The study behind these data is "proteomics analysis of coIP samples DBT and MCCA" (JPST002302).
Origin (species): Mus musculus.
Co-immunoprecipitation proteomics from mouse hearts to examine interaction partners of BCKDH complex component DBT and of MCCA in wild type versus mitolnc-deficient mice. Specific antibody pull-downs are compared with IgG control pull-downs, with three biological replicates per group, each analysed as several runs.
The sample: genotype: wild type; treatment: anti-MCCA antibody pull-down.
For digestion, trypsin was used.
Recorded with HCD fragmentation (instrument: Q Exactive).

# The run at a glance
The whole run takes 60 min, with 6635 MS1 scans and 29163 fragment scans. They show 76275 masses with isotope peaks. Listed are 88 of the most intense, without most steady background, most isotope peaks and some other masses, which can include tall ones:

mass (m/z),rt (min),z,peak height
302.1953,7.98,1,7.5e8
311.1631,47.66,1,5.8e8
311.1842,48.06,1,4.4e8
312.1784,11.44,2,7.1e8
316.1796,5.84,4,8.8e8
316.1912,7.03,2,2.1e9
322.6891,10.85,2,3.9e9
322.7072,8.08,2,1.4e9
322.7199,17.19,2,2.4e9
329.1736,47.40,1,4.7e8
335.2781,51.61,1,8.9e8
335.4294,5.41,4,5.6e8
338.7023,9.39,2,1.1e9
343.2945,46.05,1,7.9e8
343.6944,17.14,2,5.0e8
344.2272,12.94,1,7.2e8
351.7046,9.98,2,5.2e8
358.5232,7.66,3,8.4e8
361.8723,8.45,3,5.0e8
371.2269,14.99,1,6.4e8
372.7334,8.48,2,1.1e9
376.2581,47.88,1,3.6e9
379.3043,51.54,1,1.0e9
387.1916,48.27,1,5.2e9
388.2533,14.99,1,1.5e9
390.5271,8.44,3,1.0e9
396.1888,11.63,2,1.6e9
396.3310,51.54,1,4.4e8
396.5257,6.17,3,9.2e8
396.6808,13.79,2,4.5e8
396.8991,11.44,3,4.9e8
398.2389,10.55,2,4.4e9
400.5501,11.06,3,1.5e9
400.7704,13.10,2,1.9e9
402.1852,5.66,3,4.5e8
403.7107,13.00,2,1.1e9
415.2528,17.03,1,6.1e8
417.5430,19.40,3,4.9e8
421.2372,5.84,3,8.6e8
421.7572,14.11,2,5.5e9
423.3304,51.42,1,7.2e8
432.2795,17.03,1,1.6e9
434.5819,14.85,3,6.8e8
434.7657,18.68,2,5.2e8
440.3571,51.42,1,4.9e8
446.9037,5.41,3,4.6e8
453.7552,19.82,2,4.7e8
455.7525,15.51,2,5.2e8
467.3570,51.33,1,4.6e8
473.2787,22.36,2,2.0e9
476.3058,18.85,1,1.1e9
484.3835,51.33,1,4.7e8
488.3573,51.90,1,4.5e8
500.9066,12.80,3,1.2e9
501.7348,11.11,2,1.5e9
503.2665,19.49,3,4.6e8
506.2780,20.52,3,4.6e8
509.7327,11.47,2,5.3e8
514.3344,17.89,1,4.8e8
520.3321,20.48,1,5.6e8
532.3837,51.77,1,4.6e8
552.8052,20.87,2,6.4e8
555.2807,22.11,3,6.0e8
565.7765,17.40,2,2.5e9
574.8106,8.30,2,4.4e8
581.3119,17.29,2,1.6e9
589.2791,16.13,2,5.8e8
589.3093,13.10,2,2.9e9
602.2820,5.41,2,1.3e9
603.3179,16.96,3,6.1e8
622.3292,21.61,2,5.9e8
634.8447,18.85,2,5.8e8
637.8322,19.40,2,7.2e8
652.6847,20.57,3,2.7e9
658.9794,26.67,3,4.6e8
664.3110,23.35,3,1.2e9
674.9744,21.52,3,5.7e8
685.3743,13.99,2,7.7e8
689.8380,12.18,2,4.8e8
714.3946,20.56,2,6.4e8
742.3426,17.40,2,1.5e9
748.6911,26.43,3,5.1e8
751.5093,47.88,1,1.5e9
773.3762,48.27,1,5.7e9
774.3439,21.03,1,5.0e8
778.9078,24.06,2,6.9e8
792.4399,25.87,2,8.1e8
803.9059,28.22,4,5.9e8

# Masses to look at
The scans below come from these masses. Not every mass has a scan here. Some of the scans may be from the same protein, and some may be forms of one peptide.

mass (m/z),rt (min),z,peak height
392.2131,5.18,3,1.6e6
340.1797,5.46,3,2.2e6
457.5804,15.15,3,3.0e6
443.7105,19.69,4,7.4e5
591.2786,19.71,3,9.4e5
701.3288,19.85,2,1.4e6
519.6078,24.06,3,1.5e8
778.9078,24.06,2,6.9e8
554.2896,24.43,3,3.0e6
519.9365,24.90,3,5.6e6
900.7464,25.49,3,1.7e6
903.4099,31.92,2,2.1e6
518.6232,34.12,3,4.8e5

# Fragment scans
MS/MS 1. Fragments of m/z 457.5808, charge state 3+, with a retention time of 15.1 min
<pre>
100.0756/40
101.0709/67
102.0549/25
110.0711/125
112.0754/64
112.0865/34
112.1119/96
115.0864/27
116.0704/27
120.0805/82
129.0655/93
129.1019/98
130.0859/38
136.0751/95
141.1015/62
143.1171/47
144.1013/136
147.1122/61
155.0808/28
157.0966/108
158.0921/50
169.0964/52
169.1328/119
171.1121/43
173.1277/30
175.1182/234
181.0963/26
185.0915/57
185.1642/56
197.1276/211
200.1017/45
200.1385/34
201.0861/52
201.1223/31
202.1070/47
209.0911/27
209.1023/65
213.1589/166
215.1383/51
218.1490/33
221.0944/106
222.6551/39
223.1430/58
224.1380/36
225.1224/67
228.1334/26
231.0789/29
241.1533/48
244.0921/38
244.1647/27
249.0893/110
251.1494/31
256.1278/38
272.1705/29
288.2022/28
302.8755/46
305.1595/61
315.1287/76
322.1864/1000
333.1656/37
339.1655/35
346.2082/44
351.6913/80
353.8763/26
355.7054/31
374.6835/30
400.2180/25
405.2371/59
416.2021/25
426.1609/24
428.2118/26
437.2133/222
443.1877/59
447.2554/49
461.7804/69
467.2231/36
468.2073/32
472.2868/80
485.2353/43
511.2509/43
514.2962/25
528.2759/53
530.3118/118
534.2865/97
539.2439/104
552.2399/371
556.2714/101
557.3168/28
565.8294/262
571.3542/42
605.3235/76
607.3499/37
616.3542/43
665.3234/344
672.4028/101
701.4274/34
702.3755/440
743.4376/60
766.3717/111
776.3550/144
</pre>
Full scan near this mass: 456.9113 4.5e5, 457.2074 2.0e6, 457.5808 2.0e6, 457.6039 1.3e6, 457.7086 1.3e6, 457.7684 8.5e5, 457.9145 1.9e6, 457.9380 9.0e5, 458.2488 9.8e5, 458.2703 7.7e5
Annotation: y1 (147.11), y2 (218.15), y4 (346.21), y5 (447.26), y6 (534.29), y7 (605.32), y8 (702.38), y8++ (351.69), b2 (129.07), b3 (200.10), b5 (443.19), b6 (556.27), y1-H2O (129.10), y1-NH3 (130.09), y2-H2O (200.14), y2-NH3 (201.12), b5-NH3 (426.16), b6-NH3 (539.24), a2 (101.07), a6 (528.28)
Best candidate: GAAQ(deam)NIIPASTGAAK (confidence 0.55); else GAAQN(deam)IIPASTGAAK (confidence 0.40)
The site of the modification is ambiguous.

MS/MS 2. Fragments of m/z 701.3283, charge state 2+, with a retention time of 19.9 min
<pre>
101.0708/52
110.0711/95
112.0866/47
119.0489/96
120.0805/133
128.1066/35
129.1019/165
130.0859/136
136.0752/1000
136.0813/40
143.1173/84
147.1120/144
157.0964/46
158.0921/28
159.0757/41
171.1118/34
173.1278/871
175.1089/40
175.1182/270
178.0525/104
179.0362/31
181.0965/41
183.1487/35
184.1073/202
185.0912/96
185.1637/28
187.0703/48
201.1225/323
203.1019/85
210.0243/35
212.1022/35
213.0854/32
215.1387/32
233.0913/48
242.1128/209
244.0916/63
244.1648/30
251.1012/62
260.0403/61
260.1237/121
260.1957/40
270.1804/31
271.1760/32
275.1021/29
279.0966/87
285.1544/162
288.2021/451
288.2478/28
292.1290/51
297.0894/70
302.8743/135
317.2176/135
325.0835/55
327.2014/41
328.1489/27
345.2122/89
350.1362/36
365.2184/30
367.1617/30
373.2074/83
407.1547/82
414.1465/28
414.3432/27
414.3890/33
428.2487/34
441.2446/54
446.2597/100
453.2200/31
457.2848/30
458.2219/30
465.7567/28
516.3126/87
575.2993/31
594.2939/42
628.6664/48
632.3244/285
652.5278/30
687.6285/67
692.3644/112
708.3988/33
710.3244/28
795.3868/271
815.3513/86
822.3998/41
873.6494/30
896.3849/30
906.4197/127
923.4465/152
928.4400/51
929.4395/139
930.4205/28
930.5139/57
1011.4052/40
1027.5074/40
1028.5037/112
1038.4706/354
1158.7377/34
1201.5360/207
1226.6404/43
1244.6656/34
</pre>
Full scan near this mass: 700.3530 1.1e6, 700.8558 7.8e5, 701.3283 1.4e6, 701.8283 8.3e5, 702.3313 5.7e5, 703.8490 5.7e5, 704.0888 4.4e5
Annotation: y1 (147.11), y2 (260.20), y3 (317.22), y4 (446.26), y5 (575.30), y6 (632.32), y7 (795.39), y8 (923.45), y9 (1038.47), y10 (1201.54), b2 (201.12), y1-H2O (129.10), y1-NH3 (130.09), y4-H2O (428.25), y8-NH3 (906.42), y8-H2O++ (453.22), a2 (173.13), internal-GL-CO (143.12), internal-GE-CO (159.08), internal-GL (171.11), internal-GE (187.07), internal-DQ (244.09), internal-YD-CO (251.10), internal-YD (279.10), internal-QY (292.13), internal-YGE (350.14), internal-YDQ (407.15), imm Q (101.07), imm Y (136.08)
Best candidate: SLYDQYGEEGLK (confidence 0.99)

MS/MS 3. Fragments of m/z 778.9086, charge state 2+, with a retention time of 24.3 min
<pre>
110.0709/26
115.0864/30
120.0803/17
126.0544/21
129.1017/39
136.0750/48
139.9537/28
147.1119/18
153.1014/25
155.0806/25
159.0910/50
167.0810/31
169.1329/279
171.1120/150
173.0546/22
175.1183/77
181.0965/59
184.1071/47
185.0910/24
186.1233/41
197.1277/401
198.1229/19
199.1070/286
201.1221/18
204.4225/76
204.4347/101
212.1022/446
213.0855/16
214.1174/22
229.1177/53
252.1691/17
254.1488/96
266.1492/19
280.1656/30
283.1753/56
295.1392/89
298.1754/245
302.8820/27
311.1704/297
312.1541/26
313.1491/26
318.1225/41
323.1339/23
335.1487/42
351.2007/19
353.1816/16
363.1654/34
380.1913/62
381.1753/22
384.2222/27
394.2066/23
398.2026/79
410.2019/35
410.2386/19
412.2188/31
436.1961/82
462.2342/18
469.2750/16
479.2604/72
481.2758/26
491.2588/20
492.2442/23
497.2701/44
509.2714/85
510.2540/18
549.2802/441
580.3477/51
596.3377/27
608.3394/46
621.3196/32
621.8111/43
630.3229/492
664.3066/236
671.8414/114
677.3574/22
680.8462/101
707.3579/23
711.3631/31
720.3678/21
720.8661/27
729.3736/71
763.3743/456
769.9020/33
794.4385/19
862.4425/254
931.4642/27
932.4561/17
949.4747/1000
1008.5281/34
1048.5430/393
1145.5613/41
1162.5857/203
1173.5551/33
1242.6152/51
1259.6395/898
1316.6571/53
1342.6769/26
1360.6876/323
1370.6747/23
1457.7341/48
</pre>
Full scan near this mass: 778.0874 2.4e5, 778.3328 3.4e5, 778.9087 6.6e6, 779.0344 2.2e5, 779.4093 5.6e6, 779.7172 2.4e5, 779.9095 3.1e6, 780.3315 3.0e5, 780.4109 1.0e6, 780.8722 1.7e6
Annotation: y1 (175.12), y2 (335.15), y3 (436.20), y4 (549.28), y5 (664.31), y6 (763.37), y7 (862.44), y8 (949.47), y9 (1048.54), y10 (1162.59), y11 (1259.64), y11++ (630.32), y12 (1360.69), y12++ (680.85), y13 (1457.73), y13++ (729.37), b2 (197.13), b3 (298.18), b5 (509.27), b6 (608.34), b8 (794.44), b10 (1008.53), y2-NH3 (318.12), y8-H2O (931.46), y8-NH3 (932.46), y10-NH3 (1145.56), y11-NH3 (1242.62), y11-H2O++ (621.32), y11-NH3++ (621.81), y12-H2O (1342.68), y12-H2O++ (671.84), y13-H2O++ (720.37), y13-NH3++ (720.87), b3-H2O (280.17), b5-H2O (491.26), b5-NH3 (492.24), b7-H2O (677.36), a2 (169.13), a5 (481.28), a6 (580.35), prec-H2O++ (769.90), internal-PT-CO (171.11), internal-PT-H2O (181.10), internal-PN-CO (184.11), internal-NV-CO (186.12), internal-PT (199.11), internal-DL-CO (201.12), internal-PN (212.10), internal-NV (214.12), internal-DL (229.12), internal-TPN-H2O (295.14), internal-PNV (311.17), internal-TPN (313.15), internal-PNVS (398.20), internal-PTPN (410.20), internal-TPNV (412.22), internal-PNVSV (497.27), internal-PNVSVV (596.34)
Best candidate: VPTPNVSVVDLTC(cam)R (confidence 0.99)

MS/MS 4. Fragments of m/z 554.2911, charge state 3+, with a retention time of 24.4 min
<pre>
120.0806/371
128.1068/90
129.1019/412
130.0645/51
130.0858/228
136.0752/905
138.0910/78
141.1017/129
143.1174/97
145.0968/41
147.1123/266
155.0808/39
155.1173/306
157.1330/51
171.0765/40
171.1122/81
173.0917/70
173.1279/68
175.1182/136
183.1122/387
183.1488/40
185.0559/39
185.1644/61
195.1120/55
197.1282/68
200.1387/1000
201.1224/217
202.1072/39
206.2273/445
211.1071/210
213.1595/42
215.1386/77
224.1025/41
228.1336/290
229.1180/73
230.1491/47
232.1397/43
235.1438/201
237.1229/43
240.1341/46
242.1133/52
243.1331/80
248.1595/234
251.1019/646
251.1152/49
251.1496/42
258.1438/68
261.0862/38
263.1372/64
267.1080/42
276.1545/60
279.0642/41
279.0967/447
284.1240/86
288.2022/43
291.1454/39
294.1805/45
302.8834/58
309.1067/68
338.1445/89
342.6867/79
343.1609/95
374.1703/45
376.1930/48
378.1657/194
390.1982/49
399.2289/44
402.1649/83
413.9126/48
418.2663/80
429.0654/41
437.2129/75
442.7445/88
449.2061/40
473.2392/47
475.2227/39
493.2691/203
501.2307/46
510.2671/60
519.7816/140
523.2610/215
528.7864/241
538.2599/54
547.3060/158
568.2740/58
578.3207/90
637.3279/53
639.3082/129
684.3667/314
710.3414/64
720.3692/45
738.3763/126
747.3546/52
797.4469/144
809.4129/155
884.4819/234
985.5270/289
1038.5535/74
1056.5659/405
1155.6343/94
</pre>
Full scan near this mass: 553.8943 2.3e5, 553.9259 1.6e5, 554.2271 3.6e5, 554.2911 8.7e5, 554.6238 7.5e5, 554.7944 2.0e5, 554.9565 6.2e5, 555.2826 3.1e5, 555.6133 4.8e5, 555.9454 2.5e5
Annotation: y1 (147.11), y2 (248.16), y4 (418.27), y5 (547.31), y6 (684.37), y6++ (342.69), y7 (797.45), y7++ (399.23), y8 (884.48), y8++ (442.74), y9 (985.53), y9++ (493.27), y10 (1056.57), y10++ (528.79), y11 (1155.63), y11++ (578.32), b2 (228.13), b3 (343.16), y1-H2O (129.10), y1-NH3 (130.09), y2-H2O (230.15), y4-NH3++ (201.12), y10-H2O (1038.55), y10-H2O++ (519.78), b2-NH3 (211.11), a2 (200.14), internal-VA-CO (143.12), internal-AT-CO (145.10), internal-AT-H2O (155.08), internal-VA (171.11), internal-AT (173.09), internal-LD (229.12), internal-YV-CO (235.14), internal-DY-CO (251.10), internal-IH (251.15), internal-YV (263.14), internal-HE (267.11), internal-DY (279.10), internal-HEA (338.14), internal-DYV (378.17), internal-HEAV (437.21), imm Y (136.08)
Best candidate: NLDYVATSIHEAVTK (confidence 0.99)

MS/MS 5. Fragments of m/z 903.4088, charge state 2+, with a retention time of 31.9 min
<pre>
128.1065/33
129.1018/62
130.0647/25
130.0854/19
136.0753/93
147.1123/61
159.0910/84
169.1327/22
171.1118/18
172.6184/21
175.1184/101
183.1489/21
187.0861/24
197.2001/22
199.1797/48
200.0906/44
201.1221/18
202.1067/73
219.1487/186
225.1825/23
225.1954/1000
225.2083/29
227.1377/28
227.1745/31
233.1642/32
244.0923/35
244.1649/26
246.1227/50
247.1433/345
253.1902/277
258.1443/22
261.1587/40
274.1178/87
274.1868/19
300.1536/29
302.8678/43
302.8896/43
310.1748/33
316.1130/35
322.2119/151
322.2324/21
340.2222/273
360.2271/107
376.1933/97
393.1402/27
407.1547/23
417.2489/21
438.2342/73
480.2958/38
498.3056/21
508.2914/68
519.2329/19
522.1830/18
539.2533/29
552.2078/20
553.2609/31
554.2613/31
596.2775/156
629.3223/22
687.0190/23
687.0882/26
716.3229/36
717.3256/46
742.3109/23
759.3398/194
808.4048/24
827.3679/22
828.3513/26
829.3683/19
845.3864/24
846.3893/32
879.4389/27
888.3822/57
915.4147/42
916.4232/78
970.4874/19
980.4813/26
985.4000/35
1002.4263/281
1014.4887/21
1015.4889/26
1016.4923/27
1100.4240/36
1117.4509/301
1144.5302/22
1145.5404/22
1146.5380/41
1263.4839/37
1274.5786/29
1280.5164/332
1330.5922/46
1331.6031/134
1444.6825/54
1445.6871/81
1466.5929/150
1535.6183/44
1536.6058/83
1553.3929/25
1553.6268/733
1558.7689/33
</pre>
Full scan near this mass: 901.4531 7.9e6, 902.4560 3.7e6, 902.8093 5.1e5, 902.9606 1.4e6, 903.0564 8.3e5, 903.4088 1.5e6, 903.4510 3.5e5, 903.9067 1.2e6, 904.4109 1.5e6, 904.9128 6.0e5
Annotation: y1 (175.12), y3 (376.19), y4 (539.25), y5 (596.28), y6 (759.34), y7 (888.38), y8 (1002.43), y9 (1117.45), y10 (1280.52), y11 (1466.59), y12 (1553.63), b2 (253.19), b3 (340.22), y6-NH3 (742.31), y8-NH3 (985.40), y9-NH3 (1100.42), y10-NH3 (1263.48), y12-H2O (1535.62), y12-NH3 (1536.61), b3-H2O (322.21), b4-H2O (508.29), a2 (225.20), internal-IS (201.12), internal-NE (244.09), internal-SW-CO (246.12), internal-SW (274.12), internal-YDN (393.14), internal-NEY (407.15), internal-YDNE (522.18), internal-SWYD (552.21), imm Y (136.08), imm W (159.09)
Best candidate: (+26)-LISWYDNEYGYSNR (confidence 0.75)

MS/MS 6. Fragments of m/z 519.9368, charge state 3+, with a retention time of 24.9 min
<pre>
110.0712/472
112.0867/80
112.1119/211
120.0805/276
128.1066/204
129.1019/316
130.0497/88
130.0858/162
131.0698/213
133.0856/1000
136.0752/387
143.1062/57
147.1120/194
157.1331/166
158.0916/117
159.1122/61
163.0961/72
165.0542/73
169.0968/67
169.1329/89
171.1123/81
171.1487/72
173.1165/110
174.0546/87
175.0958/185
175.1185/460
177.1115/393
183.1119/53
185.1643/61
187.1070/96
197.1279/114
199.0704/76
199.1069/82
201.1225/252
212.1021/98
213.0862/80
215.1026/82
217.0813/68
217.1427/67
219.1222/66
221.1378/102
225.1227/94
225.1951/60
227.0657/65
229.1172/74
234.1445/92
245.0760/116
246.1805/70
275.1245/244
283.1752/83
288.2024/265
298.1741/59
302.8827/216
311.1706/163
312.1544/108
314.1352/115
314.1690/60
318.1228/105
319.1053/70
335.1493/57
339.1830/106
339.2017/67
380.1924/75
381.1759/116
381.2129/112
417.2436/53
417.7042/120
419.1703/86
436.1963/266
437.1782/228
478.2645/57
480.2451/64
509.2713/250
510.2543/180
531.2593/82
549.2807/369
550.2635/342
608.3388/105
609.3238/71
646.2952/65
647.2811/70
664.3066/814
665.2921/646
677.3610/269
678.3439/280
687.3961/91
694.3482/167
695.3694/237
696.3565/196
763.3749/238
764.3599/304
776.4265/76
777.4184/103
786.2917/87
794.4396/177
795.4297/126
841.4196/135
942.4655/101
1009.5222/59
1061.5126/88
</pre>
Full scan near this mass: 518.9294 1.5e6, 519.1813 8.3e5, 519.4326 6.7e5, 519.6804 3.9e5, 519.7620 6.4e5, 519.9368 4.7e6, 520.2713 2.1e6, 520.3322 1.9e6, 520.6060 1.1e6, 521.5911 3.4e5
Compared with scan 3, the neutral mass is about 0.99 Da heavier. Recurring here: that scan's b2, b3, y1, y2, y3, y4, y5 and y6. Moved by the same mass: scan 3's b5 to 510.25, b6 to 609.32, b8 to 795.43, b10 to 1009.52.
Annotation: y1 (175.12), y2 (335.15), y3 (436.20), y4 (549.28), y5 (664.31), y6 (763.37), b2 (197.13), b3 (298.17), b5 (510.25), b6 (609.32), b7 (696.36), b8 (795.43), b10 (1009.52), y1-NH3 (158.09), y2-NH3 (318.12), y3-NH3 (419.17), y5-H2O (646.30), y5-NH3 (647.28), b7-H2O (678.34), b8-H2O (777.42), a2 (169.13), internal-PN(deam)V (312.15), internal-TPN(deam) (314.14), internal-VVD (314.17), imm R-NH3 (112.09)
Best candidate: VPTPN(deam)VSVVDLTC(cam)R (confidence 0.75); else VPTPNVSVVDLTC(cam)R isolated at M+1 (confidence 0.15)
The 1 Da shift has two readings: isotope or deamidation.

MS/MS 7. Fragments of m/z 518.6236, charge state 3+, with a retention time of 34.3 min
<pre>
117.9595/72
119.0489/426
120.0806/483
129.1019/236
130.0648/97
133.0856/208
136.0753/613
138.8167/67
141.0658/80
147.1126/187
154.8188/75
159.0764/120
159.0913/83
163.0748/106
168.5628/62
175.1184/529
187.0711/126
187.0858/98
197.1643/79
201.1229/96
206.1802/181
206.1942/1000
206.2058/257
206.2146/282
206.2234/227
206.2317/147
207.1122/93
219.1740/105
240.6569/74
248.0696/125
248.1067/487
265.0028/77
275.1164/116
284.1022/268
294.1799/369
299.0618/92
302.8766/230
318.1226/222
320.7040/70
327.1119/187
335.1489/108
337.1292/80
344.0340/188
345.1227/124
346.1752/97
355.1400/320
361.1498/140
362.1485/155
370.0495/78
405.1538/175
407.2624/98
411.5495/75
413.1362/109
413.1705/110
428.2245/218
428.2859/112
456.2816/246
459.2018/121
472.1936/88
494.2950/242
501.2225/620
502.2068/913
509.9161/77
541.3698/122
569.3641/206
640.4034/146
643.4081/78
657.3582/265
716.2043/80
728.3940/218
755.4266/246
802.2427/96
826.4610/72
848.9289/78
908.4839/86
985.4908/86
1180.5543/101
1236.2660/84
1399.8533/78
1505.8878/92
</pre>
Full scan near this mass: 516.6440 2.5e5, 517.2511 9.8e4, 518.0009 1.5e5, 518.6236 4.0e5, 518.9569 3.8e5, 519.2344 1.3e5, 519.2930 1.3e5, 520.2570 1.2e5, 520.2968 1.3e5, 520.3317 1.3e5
Annotation: y1 (147.11), y2 (294.18), y3 (407.26), y4 (494.30), y5 (657.36), y6 (728.39), y9 (985.49), b4 (456.28), b5 (569.36), b6 (640.40), b6++ (320.70), b7 (755.43), b8 (826.46), y1-H2O (129.10), a4 (428.29), a5 (541.37), imm F (120.08), imm Y (136.08)
Best candidate: KVDIIADAAYSIFK (confidence 0.99)

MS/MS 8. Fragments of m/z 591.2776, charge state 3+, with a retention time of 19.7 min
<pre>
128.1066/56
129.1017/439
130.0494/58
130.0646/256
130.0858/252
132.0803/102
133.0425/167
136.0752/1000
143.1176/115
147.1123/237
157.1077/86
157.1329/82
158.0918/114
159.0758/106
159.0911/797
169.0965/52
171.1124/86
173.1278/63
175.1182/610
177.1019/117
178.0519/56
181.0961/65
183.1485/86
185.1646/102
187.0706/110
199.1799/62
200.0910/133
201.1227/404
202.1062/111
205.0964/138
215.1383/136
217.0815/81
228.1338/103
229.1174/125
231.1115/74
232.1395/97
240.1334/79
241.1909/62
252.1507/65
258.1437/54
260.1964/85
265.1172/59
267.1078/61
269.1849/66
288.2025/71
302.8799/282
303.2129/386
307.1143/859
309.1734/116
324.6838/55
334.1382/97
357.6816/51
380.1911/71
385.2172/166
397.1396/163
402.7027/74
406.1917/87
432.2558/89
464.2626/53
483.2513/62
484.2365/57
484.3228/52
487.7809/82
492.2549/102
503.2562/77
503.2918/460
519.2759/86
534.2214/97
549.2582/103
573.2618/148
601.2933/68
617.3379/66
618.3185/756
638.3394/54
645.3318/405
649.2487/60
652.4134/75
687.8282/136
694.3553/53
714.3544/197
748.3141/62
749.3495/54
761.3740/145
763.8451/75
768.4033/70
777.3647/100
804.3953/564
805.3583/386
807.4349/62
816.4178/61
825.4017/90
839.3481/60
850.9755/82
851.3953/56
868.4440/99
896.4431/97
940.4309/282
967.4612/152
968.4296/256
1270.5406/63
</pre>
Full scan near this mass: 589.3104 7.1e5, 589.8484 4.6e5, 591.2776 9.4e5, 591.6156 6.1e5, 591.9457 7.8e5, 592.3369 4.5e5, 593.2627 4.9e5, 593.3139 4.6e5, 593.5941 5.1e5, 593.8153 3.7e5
Annotation: y1 (175.12), y2 (303.21), y3 (432.26), y4 (503.29), y4++ (252.15), y5 (618.32), y6 (804.40), y6++ (402.70), y7 (967.46), y7++ (484.24), b2 (229.12), b3 (385.22), b5 (645.33), b6 (805.36), b7 (968.43), y1-H2O (157.11), y1-NH3 (158.09), y5-NH3 (601.29), y11-NH3++ (763.85), b4-H2O (464.26), a2 (201.12), a5 (617.34), a6 (777.36), a7 (940.43), internal-DA-CO (159.08), internal-DA (187.07), internal-EK-H2O (240.13), internal-EK (258.14), imm C(cam) (133.04), imm Y (136.08), imm W (159.09)
Best candidate: DIRPYC(cam)YWDAEKR (confidence 0.99)

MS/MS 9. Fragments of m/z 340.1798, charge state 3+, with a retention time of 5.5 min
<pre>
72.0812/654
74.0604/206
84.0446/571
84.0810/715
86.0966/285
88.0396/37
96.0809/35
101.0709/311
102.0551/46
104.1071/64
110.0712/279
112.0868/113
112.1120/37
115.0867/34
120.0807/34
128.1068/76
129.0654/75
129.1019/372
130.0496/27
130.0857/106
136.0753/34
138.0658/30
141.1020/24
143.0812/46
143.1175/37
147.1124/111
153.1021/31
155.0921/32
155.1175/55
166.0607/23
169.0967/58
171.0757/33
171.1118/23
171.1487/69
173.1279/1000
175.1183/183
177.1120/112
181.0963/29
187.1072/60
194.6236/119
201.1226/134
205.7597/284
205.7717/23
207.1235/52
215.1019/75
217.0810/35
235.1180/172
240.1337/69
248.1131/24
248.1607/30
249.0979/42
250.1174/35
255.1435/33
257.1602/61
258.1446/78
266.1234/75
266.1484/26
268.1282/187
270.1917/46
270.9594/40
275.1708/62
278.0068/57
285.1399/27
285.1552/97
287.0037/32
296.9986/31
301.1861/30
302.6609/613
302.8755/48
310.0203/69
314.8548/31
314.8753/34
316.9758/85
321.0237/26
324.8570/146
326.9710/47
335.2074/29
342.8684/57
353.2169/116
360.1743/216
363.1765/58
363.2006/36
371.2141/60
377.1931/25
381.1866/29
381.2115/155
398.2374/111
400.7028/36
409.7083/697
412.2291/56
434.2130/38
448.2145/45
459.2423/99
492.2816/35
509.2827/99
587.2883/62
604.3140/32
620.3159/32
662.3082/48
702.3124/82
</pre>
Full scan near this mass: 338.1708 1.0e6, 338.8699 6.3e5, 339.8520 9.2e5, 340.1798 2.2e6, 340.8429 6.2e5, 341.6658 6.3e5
Annotation: y1 (175.12), y3++ (194.62), y5 (604.31), y5++ (302.66), y6++ (360.17), y7++ (409.71), y8++ (459.24), b2 (201.12), y3-NH3 (371.21), y5-NH3 (587.29), y6-NH3 (702.31), y7-H2O++ (400.70), a1 (74.06), a2 (173.13), imm V (72.08), imm E-H2O (84.04), imm D (88.04), imm E (102.06), imm R-NH3 (112.09)
Best candidate: TVVDSEGRR (confidence 0.99)

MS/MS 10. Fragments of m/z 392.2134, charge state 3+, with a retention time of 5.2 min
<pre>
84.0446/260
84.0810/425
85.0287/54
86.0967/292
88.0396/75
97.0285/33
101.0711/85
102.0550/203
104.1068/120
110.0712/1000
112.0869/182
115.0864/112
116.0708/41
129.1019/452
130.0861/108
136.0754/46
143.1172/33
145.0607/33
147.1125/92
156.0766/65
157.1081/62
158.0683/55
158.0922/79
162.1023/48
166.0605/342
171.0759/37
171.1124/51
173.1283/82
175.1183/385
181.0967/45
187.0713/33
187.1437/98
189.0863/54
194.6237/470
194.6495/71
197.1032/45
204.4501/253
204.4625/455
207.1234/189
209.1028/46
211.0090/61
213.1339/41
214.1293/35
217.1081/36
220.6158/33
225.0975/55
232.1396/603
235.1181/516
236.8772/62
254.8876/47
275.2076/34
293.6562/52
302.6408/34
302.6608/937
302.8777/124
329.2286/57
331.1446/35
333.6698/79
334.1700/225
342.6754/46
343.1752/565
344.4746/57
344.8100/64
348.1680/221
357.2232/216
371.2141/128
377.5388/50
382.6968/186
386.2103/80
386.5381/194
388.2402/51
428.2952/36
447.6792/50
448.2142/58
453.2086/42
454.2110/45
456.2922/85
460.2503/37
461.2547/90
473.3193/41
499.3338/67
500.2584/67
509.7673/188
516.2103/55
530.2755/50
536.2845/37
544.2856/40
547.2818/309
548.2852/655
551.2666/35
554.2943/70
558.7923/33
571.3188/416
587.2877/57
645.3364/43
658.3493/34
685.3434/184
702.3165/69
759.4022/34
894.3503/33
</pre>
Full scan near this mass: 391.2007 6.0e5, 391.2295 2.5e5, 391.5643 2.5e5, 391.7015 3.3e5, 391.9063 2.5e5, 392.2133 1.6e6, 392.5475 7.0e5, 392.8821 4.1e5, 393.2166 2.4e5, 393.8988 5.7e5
Against scan 9, this peptide measures about 156.10 Da heavier. Recurring here: scan 9's y1, y3++ and y5++. Moved by the same mass: that scan's b2 to 357.22 (b3 here).
Annotation: y1 (175.12), y3 (388.24), y3++ (194.62), y5++ (302.66), y9++ (509.77), b3 (357.22), b4 (456.29), b5 (571.32), b6 (658.35), y1-H2O (157.11), y1-NH3 (158.09), y3-NH3 (371.21), y4-NH3 (500.26), y5-NH3 (587.29), y5-H2O++ (293.66), y6-NH3 (702.32), b5-NH3 (554.29), a3 (329.23), a4 (428.30), prec-H2O+++ (386.21), prec-NH3+++ (386.54), imm E-H2O (84.04), imm D (88.04), imm E (102.06), imm R-NH3 (112.09)
Best candidate: RTVVDSEGRR (confidence 0.99)

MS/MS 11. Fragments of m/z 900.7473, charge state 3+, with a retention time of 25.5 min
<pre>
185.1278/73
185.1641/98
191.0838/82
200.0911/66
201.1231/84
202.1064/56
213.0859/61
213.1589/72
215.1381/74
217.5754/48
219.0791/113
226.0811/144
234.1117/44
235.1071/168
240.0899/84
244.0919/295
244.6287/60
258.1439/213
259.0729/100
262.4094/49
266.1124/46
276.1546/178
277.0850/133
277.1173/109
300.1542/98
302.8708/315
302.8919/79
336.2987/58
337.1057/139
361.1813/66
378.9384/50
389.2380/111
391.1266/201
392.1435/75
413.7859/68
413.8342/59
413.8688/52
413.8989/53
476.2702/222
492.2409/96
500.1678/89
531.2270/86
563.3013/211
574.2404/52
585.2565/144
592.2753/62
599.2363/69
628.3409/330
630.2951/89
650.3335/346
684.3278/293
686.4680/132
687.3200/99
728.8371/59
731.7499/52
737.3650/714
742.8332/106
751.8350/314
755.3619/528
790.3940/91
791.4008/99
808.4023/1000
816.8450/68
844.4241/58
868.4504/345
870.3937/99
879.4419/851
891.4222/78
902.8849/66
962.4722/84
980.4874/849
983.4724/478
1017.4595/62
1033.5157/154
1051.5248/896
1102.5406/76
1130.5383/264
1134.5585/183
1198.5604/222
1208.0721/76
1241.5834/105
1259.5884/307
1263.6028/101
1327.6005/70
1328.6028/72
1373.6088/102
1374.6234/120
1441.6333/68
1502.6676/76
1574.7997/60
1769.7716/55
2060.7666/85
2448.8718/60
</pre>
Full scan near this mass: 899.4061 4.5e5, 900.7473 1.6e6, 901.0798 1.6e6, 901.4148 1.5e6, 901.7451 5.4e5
Annotation: no ion series assigned
Best candidate: unknown

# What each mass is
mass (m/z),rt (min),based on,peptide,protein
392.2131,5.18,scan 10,RTVVDSEGRR,Hax1
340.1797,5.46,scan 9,TVVDSEGRR,Hax1
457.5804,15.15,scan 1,GAAQ(deam)NIIPASTGAAK (site uncertain),Gapdh
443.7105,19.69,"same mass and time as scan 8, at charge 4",DIRPYC(cam)YWDAEKR,Got1
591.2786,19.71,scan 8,DIRPYC(cam)YWDAEKR,Got1
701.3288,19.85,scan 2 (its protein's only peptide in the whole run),SLYDQYGEEGLK,Dnajb5 (rests on one peptide)
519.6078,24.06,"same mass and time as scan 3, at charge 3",VPTPNVSVVDLTC(cam)R,Gapdh (or a close relative)
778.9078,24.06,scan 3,VPTPNVSVVDLTC(cam)R,Gapdh (or a close relative)
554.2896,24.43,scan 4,NLDYVATSIHEAVTK,Got1
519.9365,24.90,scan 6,VPTPN(deam)VSVVDLTC(cam)R (uncertain),Gapdh (or a close relative)
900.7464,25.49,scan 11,unassigned,-
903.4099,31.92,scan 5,(+26)-LISWYDNEYGYSNR (uncertain),"Gapdh, if the peptide is right"
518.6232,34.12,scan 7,KVDIIADAAYSIFK,Hsdl2

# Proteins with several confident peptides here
- Scans 1, 3 and 6: 2 peptides of Glyceraldehyde-3-phosphate dehydrogenase (Gapdh, P16858). These scans cover residues 199-213 and 233-246 of its 333 residues. 1 of the peptides could also come from a close relative. Scan 5 may belong here too.
- Scans 4 and 8: 2 peptides of Aspartate aminotransferase, cytoplasmic (Got1, P05201). These scans cover residues 155-167 and 397-411 of its 413 residues.
- Scans 9 and 10: 2 peptides of HCLS1-associated protein X-1 (Hax1, O35387). These scans cover residues 228-237 of its 280 residues.